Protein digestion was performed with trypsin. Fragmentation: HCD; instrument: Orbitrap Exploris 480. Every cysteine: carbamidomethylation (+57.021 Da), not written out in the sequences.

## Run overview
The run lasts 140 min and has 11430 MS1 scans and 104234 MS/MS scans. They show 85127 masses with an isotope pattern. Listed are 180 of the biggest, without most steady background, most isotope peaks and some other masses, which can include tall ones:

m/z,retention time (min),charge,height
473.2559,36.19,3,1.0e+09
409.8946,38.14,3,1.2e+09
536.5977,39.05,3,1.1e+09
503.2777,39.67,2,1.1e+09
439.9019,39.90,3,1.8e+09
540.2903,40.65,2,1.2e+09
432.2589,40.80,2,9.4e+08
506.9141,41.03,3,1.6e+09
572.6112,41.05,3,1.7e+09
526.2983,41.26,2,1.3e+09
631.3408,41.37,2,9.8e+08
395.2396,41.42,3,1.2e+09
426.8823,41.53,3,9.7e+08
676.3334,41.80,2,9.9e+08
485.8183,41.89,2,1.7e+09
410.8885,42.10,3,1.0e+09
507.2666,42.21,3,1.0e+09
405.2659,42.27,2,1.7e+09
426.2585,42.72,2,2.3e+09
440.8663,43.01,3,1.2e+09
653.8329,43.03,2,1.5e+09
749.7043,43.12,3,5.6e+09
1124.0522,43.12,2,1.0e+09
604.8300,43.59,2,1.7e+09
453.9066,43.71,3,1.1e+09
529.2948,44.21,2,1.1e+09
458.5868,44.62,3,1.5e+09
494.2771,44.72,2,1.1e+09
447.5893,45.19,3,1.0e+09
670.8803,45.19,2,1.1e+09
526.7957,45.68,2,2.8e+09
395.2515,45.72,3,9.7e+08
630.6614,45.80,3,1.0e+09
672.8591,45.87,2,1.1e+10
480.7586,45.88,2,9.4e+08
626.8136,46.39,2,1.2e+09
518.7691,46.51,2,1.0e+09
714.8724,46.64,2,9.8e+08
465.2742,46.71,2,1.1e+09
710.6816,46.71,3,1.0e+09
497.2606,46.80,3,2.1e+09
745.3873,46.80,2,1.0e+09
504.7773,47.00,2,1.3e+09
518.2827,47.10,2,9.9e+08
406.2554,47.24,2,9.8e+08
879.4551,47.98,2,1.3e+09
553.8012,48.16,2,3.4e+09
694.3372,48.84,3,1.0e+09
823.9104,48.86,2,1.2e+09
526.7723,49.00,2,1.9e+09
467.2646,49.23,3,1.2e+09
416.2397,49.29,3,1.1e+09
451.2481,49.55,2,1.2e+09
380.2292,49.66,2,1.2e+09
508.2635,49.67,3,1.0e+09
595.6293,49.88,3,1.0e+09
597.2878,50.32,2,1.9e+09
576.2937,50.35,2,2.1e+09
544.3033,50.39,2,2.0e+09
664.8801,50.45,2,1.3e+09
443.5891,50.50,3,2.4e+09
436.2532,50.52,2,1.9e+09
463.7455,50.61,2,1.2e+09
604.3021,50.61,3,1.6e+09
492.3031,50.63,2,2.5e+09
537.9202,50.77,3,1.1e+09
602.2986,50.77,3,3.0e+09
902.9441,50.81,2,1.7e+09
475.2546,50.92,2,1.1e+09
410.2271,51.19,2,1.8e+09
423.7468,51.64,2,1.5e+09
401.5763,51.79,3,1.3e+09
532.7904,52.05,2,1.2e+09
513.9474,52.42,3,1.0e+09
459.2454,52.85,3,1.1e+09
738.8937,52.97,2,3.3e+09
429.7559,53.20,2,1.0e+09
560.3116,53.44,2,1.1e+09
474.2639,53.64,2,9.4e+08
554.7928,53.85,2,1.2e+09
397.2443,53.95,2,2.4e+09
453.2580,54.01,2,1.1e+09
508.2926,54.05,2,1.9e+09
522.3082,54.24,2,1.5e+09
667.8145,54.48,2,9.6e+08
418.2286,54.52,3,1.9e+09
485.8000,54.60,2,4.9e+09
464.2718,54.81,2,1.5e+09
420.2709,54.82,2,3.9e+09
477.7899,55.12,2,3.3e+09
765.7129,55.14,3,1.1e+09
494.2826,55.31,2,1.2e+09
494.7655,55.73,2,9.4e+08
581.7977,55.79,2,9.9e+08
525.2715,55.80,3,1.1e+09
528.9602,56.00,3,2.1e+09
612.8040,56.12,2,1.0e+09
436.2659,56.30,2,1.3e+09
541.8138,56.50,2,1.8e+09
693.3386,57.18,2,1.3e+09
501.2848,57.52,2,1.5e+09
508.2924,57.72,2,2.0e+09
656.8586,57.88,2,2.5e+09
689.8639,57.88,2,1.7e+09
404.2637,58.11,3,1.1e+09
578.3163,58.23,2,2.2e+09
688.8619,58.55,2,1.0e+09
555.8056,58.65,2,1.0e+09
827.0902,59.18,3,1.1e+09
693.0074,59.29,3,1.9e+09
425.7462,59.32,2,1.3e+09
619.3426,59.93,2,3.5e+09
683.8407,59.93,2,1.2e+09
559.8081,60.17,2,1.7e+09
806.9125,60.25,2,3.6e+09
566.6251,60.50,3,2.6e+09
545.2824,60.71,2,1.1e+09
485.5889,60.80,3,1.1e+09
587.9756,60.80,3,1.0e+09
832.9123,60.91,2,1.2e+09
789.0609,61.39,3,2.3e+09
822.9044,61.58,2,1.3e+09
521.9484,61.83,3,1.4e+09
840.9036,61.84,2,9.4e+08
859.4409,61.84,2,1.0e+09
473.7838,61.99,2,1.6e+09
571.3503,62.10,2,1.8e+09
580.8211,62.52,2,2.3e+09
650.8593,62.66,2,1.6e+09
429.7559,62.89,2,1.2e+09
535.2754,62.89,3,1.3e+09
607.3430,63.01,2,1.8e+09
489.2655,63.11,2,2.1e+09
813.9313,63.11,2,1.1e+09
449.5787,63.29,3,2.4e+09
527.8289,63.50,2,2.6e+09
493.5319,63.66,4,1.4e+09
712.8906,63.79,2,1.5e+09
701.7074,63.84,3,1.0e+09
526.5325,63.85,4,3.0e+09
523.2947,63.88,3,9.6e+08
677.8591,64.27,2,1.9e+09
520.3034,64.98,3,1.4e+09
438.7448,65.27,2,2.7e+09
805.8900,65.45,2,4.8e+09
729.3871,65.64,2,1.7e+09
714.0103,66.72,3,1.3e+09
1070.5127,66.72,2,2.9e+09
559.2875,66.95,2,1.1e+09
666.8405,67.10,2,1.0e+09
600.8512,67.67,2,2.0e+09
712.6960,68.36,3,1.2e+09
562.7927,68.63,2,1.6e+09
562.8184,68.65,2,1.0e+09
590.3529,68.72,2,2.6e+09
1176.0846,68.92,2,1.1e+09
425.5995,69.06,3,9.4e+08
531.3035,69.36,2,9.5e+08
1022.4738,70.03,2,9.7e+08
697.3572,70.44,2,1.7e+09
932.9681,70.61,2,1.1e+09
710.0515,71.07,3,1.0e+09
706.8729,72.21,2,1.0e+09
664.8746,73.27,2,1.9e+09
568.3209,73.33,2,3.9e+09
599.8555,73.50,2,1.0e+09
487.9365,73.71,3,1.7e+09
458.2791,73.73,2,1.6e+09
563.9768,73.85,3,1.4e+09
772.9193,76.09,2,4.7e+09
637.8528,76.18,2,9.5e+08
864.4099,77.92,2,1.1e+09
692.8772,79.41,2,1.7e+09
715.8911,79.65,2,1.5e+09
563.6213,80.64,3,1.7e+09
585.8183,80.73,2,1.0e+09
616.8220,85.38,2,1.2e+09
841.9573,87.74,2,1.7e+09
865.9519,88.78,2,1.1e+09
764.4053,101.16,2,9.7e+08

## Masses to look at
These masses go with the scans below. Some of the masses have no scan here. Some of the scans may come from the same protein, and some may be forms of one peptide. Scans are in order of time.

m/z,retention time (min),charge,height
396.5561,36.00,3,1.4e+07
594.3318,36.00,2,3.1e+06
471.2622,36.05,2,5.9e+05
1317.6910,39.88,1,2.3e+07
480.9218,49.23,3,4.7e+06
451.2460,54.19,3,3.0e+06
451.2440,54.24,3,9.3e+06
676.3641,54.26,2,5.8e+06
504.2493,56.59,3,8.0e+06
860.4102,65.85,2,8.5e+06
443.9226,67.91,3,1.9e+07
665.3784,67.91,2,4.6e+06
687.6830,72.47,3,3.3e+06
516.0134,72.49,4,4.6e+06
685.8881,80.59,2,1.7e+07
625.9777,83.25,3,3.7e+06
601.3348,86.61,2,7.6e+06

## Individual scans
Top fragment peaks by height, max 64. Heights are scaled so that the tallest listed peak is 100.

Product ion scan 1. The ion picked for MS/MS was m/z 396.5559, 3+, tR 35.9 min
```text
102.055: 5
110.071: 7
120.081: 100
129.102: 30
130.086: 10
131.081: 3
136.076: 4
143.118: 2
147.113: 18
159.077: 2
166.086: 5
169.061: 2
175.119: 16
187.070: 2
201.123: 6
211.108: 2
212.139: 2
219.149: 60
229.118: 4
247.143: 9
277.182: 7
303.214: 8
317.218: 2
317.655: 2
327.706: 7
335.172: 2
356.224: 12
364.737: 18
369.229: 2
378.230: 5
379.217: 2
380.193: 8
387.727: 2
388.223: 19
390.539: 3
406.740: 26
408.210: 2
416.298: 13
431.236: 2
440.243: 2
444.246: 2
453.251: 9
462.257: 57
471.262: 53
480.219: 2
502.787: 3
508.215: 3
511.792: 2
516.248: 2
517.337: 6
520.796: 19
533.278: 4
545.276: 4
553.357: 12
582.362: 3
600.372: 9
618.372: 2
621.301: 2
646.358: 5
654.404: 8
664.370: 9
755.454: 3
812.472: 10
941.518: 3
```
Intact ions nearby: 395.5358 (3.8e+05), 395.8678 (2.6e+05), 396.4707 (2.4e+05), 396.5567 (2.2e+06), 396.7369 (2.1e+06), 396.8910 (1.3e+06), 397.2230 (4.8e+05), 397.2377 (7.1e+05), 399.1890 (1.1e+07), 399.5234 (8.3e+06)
Peptide call: FVEGTTHLKR [very strong, 99%]
Explained peaks: 102.055 E immonium, 110.071 H immonium, 120.081 F immonium, 131.081 GT-CO internal, 159.077 GT internal, 169.061 EG-H2O internal, 175.119 y1, 187.070 EG internal, 201.123 VE-CO internal, 211.108 VE-H2O internal, 219.149 a2, 229.118 VE internal, 247.143 b2, 277.182 y4^2, 303.214 y2, 327.706 y5^2, 369.229 y6-H2O^2, 378.230 y6^2, 406.740 y7^2, 416.298 y3, 462.257 y8-H2O^2, 471.262 y8^2, 511.792 y9-H2O^2, 516.248 b5-H2O, 520.796 y9^2, 553.357 y4, 654.404 y5, 755.454 y6, 812.472 y7, 941.518 y8
Likely interfering peptide: KM[Oxidation]SLGIK (2+), giving 147.113 y1, 317.218 y3, 517.337 y5, 533.278 b5, 646.358 b6, 664.370 y6

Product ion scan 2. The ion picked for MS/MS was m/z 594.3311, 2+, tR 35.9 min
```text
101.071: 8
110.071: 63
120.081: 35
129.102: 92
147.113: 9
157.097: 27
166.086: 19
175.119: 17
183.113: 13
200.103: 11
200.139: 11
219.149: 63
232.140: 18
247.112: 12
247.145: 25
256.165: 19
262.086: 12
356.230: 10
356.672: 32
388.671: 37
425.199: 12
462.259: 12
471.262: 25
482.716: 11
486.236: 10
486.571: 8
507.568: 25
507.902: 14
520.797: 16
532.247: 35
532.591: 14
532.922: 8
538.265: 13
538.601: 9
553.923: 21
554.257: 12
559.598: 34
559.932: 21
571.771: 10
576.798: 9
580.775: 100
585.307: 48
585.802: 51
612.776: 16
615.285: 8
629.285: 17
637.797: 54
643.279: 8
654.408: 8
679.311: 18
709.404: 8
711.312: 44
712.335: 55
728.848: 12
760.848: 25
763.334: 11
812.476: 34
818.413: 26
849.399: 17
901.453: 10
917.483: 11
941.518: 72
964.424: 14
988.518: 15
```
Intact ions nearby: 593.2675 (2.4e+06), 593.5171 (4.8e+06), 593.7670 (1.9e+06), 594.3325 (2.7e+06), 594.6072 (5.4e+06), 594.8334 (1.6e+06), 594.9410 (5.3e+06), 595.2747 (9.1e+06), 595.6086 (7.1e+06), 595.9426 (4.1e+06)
Same neutral mass as scan 1, at another charge and at about the same time. Shared peaks include scan 1's b2, y1, y5, y7, y8, y8^2 and y9^2.
Peptide call: FVEGTTHLKR [very strong, 99%]
Explained peaks: 110.071 H immonium, 120.081 F immonium, 175.119 y1, 219.149 a2, 247.145 b2, 462.259 y8-H2O^2, 471.262 y8^2, 520.797 y9^2, 654.408 y5, 812.476 y7, 941.518 y8

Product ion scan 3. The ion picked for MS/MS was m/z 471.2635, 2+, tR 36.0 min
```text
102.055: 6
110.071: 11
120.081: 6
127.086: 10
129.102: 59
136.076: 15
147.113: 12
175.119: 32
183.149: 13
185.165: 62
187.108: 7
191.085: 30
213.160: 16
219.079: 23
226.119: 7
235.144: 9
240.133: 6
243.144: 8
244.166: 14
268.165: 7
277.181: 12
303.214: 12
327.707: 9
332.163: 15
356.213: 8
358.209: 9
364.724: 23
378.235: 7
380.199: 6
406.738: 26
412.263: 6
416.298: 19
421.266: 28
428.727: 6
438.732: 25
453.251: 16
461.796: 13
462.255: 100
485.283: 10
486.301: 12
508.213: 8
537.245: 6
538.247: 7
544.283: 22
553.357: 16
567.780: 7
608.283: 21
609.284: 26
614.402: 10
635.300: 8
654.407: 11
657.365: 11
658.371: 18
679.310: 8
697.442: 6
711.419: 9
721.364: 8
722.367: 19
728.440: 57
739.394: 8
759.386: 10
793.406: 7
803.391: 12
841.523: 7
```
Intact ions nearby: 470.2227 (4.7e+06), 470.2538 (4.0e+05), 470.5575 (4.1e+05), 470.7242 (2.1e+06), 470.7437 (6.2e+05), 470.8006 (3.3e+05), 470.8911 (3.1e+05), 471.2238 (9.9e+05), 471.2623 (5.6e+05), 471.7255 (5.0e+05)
Relative to scan 1, the neutral mass is about 246.13 Da lighter. Recurring here: that scan's y2, y3, y4, y4^2, y5, y5^2, y6^2 and y7^2.
Peptide call: EGTTHLKR [very strong, 99%]
Explained peaks: 102.055 a1, 110.071 H immonium, 175.119 y1, 277.181 y4^2, 303.214 y2, 327.707 y5^2, 378.235 y6^2, 406.738 y7^2, 416.298 y3, 462.255 p-H2O^2, 508.213 b5-H2O, 553.357 y4, 654.407 y5

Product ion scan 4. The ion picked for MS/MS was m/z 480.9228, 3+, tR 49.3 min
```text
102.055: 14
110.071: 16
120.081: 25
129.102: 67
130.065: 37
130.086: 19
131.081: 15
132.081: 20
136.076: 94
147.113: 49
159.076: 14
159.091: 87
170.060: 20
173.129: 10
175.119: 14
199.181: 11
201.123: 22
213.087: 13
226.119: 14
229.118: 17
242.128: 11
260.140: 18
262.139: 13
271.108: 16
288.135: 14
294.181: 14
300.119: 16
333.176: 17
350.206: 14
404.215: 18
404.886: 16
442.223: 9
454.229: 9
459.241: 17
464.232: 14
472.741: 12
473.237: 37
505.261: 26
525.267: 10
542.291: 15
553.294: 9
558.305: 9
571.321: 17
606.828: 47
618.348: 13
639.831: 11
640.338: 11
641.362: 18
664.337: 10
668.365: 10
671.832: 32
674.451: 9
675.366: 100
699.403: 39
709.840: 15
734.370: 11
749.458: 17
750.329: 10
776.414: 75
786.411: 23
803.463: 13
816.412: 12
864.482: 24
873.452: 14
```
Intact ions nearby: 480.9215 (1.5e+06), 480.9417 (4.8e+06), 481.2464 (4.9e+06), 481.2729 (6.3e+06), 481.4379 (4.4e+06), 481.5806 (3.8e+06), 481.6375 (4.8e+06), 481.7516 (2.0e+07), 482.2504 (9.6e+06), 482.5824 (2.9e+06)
Peptide call: no peptide assigned
Several fragments fit a peptide of similar m/z: WTGLTAADK (2+), giving 147.113 y1, 262.139 y2, 288.135 b2, 333.176 y3, 404.215 y4, 505.261 y5, 618.348 y6, 675.366 y7, 776.414 y8

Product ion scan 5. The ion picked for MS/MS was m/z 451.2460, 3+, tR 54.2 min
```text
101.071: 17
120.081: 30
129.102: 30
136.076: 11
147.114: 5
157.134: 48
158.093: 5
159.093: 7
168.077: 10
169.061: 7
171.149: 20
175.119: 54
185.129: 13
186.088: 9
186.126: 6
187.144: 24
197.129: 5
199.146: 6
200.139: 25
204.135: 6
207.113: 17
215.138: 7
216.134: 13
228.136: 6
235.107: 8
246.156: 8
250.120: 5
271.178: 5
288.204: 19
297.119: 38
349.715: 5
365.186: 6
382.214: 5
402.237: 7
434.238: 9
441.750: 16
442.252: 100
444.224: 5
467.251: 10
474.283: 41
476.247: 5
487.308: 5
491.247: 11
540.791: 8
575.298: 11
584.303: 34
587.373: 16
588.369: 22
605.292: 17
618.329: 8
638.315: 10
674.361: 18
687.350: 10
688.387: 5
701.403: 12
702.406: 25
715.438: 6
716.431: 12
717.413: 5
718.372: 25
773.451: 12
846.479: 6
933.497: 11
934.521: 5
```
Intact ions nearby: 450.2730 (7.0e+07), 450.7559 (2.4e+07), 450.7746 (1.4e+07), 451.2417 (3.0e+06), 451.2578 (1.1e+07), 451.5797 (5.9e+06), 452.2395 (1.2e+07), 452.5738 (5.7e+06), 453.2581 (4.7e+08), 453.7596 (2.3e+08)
Peptide call: ALSFSKLETEAR [very strong, 99%]
Explained peaks: 120.081 F immonium, 157.134 a2, 158.093 y1-NH3, 175.119 y1, 185.129 b2, 246.156 y2, 467.251 y8^2, 476.247 y4, 540.791 y9^2, 575.298 y10-H2O^2, 584.303 y10^2, 605.292 y5, 718.372 y6, 846.479 y7, 933.497 y8

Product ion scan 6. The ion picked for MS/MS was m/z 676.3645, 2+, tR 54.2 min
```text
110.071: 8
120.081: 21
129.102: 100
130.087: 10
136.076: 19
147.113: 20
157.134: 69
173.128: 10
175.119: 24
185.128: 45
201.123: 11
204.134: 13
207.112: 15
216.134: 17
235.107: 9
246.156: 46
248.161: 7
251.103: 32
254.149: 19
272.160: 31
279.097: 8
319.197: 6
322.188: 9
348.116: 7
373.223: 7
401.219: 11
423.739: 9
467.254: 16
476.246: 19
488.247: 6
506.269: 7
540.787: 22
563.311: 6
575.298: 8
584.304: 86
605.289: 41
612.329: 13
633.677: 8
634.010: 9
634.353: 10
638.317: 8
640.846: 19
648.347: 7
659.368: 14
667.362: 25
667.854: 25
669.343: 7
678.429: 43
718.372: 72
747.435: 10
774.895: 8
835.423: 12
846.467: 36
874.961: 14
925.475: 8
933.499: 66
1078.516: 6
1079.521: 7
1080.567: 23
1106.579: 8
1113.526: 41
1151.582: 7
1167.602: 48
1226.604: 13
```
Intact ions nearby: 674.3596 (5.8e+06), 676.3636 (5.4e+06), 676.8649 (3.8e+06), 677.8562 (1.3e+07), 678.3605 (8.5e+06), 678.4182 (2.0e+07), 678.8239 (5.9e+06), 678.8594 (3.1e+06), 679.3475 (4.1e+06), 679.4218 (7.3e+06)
The same neutral mass as scan 5, at another charge and at about the same time. The peaks in common include scan 5's y4, y5, y6, y7, y8, y8^2, y9^2 and y10^2.
Peptide call: ALSFSKLETEAR [very strong, 99%]
Explained peaks: 120.081 F immonium, 157.134 a2, 173.128 LS-CO internal, 175.119 y1, 185.128 b2, 201.123 LS internal, 207.112 SF-CO internal, 216.134 SK internal, 235.107 SF internal, 246.156 y2, 254.149 b3-H2O, 272.160 b3, 401.219 b4-H2O, 423.739 y7^2, 467.254 y8^2, 476.246 y4, 488.247 b5-H2O, 540.787 y9^2, 575.298 y10-H2O^2, 584.304 y10^2, 605.289 y5, 634.353 b6, 640.846 y11^2, 667.362 p-H2O^2, 667.854 p-NH3^2, 718.372 y6, 747.435 b7, 846.467 y7, 933.499 y8, 1080.567 y9, 1106.579 b10, 1167.602 y10

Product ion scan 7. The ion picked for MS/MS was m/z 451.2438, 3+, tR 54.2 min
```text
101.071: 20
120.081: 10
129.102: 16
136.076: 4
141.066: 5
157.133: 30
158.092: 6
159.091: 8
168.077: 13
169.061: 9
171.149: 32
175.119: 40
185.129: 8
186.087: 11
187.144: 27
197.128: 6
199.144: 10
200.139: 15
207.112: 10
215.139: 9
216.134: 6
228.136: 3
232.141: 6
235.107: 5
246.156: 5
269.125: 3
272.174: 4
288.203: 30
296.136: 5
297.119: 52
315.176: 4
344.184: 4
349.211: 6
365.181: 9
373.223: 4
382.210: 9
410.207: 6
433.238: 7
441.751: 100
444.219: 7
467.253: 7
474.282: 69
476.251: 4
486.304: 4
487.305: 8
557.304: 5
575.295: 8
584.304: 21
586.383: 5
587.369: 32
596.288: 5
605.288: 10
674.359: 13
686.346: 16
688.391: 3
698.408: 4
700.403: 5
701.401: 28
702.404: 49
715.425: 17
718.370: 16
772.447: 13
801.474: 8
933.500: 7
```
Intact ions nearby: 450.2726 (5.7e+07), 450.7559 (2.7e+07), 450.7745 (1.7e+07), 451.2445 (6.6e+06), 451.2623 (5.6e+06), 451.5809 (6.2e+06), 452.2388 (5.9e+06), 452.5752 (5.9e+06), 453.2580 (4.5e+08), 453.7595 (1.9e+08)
Same neutral mass as scan 6, at another charge and at about the same time. Recurring here: that scan's y1, y2, y4, y5, y6, y8, y8^2 and y10^2.
Peptide call: ALSFSKLETEAR [very strong, 99%]
Explained peaks: 120.081 F immonium, 157.133 a2, 158.092 y1-NH3, 175.119 y1, 185.129 b2, 246.156 y2, 467.253 y8^2, 476.251 y4, 575.295 y10-H2O^2, 584.304 y10^2, 605.288 y5, 718.370 y6, 933.500 y8
Likely interfering peptide: QGQIWIR (2+), giving 186.087 b2, 288.203 y2, 474.282 y3, 587.369 y4, 715.425 y5, 772.447 y6

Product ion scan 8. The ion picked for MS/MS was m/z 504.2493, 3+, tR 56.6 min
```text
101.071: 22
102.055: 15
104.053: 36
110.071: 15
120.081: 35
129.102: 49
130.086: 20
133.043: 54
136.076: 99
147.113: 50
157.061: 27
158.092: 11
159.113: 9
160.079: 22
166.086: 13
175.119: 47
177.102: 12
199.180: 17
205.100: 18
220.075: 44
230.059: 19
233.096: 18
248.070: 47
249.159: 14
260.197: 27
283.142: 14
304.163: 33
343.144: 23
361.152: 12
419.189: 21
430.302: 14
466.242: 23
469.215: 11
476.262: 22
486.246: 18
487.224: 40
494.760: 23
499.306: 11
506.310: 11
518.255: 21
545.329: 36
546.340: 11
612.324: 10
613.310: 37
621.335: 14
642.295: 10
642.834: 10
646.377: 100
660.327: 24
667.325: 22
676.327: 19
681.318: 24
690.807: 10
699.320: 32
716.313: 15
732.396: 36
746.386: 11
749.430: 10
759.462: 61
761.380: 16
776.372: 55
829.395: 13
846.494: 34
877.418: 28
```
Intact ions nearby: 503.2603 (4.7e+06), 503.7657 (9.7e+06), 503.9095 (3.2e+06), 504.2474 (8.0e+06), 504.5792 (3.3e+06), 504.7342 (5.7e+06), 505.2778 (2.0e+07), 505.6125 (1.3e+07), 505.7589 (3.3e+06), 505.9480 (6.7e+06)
Peptide call: GFNHPYIYVDER selected as M+1 [strong, 90%]
Explained peaks: 102.055 E immonium, 110.071 H immonium, 120.081 F immonium, 136.076 Y immonium, 158.092 y1-NH3, 175.119 y1, 177.102 a2, 205.100 b2, 304.163 y2, 419.189 y3, 518.255 y4, 681.318 y5, 716.313 b6, 829.395 b7

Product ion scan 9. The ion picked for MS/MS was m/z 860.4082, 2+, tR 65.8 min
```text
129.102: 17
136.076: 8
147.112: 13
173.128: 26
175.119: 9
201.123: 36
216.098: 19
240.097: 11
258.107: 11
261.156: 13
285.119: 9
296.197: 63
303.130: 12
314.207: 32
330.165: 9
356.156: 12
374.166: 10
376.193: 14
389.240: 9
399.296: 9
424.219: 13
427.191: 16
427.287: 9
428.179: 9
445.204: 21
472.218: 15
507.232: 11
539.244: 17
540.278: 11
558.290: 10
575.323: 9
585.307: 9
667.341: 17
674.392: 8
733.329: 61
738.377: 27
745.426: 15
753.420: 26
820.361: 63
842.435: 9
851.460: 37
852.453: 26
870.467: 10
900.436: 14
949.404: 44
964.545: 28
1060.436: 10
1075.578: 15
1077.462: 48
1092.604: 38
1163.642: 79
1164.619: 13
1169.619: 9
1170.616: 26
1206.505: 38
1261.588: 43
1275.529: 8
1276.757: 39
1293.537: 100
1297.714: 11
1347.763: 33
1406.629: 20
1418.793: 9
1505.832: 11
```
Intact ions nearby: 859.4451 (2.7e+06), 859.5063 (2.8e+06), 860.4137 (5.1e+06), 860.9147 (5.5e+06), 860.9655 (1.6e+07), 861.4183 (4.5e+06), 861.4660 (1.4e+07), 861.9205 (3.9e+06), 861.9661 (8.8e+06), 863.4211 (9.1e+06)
Peptide call: LSLLSEQESPEMSNR [strong, 90%]
Explained peaks: 173.128 a2, 175.119 y1, 201.123 b2, 240.097 EQ-H2O internal, 258.107 EQ internal, 296.197 b3-H2O, 314.207 b3, 330.165 LSE internal, 376.193 y3, 399.296 a4, 427.287 b4, 507.232 y4, 733.329 y6, 753.420 b7-H2O, 820.361 y7, 949.404 y8, 1060.436 y9-NH3, 1077.462 y9, 1206.505 y10, 1275.529 y11-H2O, 1293.537 y11, 1406.629 y12
Likely interfering peptide: TNSAALAQILAKDYNK (2+), giving 147.112 y1, 216.098 b2, 261.156 y2, 303.130 b3, 374.166 b4, 424.219 y3, 445.204 b5, 539.244 y4, 558.290 b6, 667.341 y5, 738.377 y6, 851.460 y7, 870.467 b9, 964.545 y8, 1092.604 y9, 1163.642 y10, 1297.714 b13, 1347.763 y12, 1418.793 y13, 1505.832 y14

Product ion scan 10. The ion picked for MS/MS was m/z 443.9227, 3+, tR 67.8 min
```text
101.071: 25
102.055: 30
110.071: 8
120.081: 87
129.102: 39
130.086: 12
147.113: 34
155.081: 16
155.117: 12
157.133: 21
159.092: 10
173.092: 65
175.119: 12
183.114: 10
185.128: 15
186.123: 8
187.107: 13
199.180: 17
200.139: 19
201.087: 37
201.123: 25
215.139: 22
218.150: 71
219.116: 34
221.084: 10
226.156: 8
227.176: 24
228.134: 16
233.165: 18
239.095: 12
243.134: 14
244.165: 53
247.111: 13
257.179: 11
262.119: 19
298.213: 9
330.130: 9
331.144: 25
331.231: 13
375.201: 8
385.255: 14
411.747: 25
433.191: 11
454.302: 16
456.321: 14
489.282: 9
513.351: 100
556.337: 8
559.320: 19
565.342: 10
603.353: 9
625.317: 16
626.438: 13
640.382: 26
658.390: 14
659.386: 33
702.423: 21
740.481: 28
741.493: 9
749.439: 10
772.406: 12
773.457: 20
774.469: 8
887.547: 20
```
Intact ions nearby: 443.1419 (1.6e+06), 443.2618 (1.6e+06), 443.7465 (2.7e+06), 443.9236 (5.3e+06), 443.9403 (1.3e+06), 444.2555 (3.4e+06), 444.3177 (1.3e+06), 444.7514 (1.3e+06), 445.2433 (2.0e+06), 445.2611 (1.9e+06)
Peptide call: AEELFNIPIRK [very strong, 99%]
Explained peaks: 102.055 E immonium, 120.081 F immonium, 129.102 y1-H2O, 130.086 y1-NH3, 147.113 y1, 173.092 a2, 200.139 y3-NH3^2, 201.087 b2, 257.179 y4^2, 330.130 b3, 375.201 LFN internal, 513.351 y4, 556.337 y9-H2O^2, 565.342 y9^2, 626.438 y5, 740.481 y6, 887.547 y7

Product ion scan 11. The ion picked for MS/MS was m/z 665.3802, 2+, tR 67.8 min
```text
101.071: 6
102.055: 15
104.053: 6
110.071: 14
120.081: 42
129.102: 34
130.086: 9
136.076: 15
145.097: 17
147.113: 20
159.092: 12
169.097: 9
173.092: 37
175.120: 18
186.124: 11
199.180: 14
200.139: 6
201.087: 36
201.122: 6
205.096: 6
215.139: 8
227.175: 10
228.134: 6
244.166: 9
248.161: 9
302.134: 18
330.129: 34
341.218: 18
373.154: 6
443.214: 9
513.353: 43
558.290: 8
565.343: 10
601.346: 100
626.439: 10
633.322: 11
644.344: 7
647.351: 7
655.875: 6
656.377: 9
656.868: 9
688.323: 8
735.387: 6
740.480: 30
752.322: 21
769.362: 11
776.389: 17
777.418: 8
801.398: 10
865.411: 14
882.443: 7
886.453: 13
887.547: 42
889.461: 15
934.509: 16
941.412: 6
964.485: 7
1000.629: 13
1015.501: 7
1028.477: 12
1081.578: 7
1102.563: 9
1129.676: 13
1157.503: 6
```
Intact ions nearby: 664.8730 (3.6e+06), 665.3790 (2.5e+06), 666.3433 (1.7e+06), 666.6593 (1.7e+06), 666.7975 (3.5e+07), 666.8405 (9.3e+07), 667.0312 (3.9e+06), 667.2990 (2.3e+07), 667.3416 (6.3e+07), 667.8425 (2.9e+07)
Same neutral mass as scan 10, in a different charge state and at about the same time. The peaks in common include that scan's b2, b3, y1, y4, y5, y6, y7 and y9^2.
Peptide call: AEELFNIPIRK [very strong, 99%]
Explained peaks: 102.055 E immonium, 120.081 F immonium, 129.102 y1-H2O, 130.086 y1-NH3, 147.113 y1, 173.092 a2, 201.087 b2, 302.134 a3, 330.129 b3, 443.214 b4, 513.353 y4, 565.343 y9^2, 626.439 y5, 656.377 p-H2O^2, 656.868 p-NH3^2, 740.480 y6, 887.547 y7, 1000.629 y8, 1129.676 y9

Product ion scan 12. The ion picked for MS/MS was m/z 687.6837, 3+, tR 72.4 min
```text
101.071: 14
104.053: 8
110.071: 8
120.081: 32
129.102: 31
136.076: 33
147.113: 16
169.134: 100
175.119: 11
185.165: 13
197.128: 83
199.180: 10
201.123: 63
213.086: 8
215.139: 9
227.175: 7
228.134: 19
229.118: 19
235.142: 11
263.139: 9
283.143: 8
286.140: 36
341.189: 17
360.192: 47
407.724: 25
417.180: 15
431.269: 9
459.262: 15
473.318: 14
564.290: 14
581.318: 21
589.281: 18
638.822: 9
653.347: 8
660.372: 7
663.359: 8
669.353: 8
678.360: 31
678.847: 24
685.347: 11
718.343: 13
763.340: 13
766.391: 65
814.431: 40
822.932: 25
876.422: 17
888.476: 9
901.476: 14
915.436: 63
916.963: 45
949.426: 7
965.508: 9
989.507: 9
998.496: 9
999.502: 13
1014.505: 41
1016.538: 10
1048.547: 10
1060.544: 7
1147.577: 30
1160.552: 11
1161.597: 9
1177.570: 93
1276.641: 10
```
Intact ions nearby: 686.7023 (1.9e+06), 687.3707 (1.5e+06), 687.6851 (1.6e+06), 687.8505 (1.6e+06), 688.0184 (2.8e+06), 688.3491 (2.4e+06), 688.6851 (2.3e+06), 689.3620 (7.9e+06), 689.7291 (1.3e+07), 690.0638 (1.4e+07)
Peptide call: DLGMLPEKEFSPEDIRGK [very strong, 99%]
Explained peaks: 104.053 M immonium, 120.081 F immonium, 129.102 y1-H2O, 147.113 y1, 201.123 a2, 229.118 b2, 286.140 b3, 407.724 y7^2, 417.180 b4, 473.318 y4, 653.347 y11^2, 718.343 PEKEFS internal, 766.391 y13^2, 822.932 y14^2, 901.476 y8, 916.963 y16^2, 1048.547 y9
Likely interfering peptide: VQSALLEAMQER (2+), giving 175.119 y1, 228.134 b2, 763.340 y6, 876.422 y7, 989.507 y8, 1060.544 y9, 1147.577 y10

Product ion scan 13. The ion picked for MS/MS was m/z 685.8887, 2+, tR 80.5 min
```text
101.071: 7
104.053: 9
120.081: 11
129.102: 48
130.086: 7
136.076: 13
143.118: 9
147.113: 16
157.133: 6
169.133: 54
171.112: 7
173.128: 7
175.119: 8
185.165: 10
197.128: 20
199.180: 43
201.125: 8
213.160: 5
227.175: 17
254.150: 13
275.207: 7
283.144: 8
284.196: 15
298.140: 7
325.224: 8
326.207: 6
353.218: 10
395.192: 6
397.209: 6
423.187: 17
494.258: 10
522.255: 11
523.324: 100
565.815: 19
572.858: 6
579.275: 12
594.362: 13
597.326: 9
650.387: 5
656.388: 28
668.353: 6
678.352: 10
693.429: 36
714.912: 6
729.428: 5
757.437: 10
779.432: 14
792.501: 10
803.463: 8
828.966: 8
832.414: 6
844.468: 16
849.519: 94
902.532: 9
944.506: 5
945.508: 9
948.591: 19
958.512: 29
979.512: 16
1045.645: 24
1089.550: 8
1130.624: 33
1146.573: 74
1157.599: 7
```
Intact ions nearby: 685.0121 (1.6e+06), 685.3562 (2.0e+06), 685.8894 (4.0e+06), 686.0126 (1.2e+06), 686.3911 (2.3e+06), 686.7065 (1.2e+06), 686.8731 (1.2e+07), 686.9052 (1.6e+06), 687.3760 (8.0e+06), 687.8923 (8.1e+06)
Peptide call: unknown
Several fragments fit a peptide of similar m/z: IIGMNSTPVVWR (2+), giving 175.119 y1, 227.175 b2, 284.196 b3, 656.388 y5, 757.437 y6, 844.468 y7, 958.512 y8, 1089.550 y9, 1146.573 y10

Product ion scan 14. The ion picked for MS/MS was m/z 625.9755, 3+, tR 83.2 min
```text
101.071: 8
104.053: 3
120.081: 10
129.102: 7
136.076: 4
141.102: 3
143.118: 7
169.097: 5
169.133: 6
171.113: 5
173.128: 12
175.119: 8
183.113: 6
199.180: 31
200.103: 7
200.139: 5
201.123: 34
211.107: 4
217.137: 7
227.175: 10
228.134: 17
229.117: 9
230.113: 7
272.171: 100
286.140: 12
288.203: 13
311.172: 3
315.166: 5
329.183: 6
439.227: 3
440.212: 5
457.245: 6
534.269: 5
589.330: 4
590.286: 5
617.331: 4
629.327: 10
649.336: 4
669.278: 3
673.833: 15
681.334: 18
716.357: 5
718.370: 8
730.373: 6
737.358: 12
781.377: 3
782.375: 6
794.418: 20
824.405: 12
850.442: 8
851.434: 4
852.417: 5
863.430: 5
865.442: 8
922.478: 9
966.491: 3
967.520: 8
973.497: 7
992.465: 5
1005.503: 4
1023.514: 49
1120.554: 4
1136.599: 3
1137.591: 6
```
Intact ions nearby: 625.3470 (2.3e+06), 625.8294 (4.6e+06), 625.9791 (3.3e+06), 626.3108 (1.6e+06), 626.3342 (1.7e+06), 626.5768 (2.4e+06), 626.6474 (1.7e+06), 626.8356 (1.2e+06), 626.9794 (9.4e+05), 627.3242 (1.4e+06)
Relative to scan 12, the neutral mass is about 185.12 Da lighter. The peaks in common include scan 12's b2 and b3. Shifted by that mass, divided by the ion's charge: that scan's y7^2 to 315.166 (y5^2 here), y8 to 716.357 (y6 here), y9 to 863.430 (y7 here), y13^2 to 673.833 (y11^2 here), y14^2 to 730.373 (y12^2 here).
Peptide call: DLGMLPEKEFSPEDIR [very strong, 99%]
Explained peaks: 104.053 M immonium, 120.081 F immonium, 175.119 y1, 201.123 a2, 211.107 b2-H2O, 229.117 b2, 286.140 b3, 288.203 y2, 315.166 y5^2, 629.327 y5, 673.833 y11^2, 716.357 y6, 730.373 y12^2, 824.405 y14^2, 863.430 y7, 992.465 y8, 1120.554 y9
Likely interfering peptide: IIGTFEEITAR (2+), giving 227.175 b2, 589.330 y5, 718.370 y6, 865.442 y7, 966.491 y8, 1023.514 y9, 1136.599 y10

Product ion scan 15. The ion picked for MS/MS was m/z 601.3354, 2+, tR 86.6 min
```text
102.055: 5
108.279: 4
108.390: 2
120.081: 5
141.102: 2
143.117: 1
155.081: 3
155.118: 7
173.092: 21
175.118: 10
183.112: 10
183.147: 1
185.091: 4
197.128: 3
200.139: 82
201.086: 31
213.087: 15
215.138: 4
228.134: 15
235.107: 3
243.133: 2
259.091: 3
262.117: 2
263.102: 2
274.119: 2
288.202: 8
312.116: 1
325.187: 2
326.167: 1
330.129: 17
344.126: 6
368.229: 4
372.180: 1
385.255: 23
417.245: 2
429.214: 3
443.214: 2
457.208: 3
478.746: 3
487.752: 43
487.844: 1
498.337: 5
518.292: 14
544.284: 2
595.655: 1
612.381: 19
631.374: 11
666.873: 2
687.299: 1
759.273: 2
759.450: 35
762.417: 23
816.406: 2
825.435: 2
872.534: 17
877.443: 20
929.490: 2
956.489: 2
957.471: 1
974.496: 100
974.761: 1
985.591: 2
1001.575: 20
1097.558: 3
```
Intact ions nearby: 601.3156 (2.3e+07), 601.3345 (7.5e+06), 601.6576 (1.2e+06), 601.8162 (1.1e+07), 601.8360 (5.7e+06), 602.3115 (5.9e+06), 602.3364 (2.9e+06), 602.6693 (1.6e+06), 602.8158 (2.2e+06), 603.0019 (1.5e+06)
Compared with scan 11, this peptide measures about 128.09 Da lighter. Shared peaks include scan 11's b2, b3 and b4. Shifted by that mass: scan 11's y4 to 385.255 (y3 here), y5 to 498.337 (y4 here), y6 to 612.381 (y5 here), y7 to 759.450 (y6 here), y8 to 872.534 (y7 here).
Peptide call: AEELFNIPIR [very strong, 99%]
Explained peaks: 102.055 E immonium, 120.081 F immonium, 173.092 a2, 175.118 y1, 201.086 b2, 288.202 y2, 312.116 b3-H2O, 330.129 b3, 368.229 y3-NH3, 385.255 y3, 443.214 b4, 498.337 y4, 612.381 y5, 687.299 b6-NH3, 759.450 y6, 872.534 y7, 1001.575 y8
Likely interfering peptide: NLPDMLTELR (2+), giving 228.134 b2, 325.187 b3, 417.245 y3, 518.292 y4, 631.374 y5, 762.417 y6, 877.443 y7, 974.496 y8

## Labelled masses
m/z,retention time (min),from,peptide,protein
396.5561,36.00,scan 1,FVEGTTHLKR,Uncharacterized protein (A0A414L2L4)
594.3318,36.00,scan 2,FVEGTTHLKR,Uncharacterized protein (A0A414L2L4)
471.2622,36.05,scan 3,EGTTHLKR,Uncharacterized protein (A0A414L2L4)
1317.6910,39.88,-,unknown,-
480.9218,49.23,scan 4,unknown,-
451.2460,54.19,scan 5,ALSFSKLETEAR,Transposase (A0A415MZW2)
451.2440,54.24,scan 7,ALSFSKLETEAR,Transposase (A0A415MZW2)
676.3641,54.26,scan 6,ALSFSKLETEAR,Transposase (A0A415MZW2)
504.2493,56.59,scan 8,GFNHPYIYVDER selected as M+1,Uncharacterized protein (A0A414L2L4)
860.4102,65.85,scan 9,LSLLSEQESPEMSNR,Transposase (A0A415MZW2)
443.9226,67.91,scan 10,AEELFNIPIRK,Transposase (A0A415MZW2)
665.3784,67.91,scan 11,AEELFNIPIRK,Transposase (A0A415MZW2)
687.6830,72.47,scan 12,DLGMLPEKEFSPEDIRGK,Uncharacterized protein (A0A414L2L4)
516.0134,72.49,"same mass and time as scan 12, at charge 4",DLGMLPEKEFSPEDIRGK,Uncharacterized protein (A0A414L2L4)
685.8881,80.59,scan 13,unknown,-
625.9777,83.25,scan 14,DLGMLPEKEFSPEDIR,Uncharacterized protein (A0A414L2L4)
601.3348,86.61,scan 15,AEELFNIPIR,Transposase (A0A415MZW2)

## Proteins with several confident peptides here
- Scans 1, 2, 3, 8, 12 and 14: 5 peptides of Uncharacterized protein (DW712_20190, A0A414L2L4, Bacteroides intestinalis). These scans cover residues 11-22 and 36-63 of its 96 residues.
- Scans 5, 6, 7, 9, 10, 11 and 15: 4 peptides of Transposase (DWX27_24315, A0A415MZW2, Bacteroides intestinalis). These scans cover residues 56-70, 92-103 and 110-120 of its 126 residues.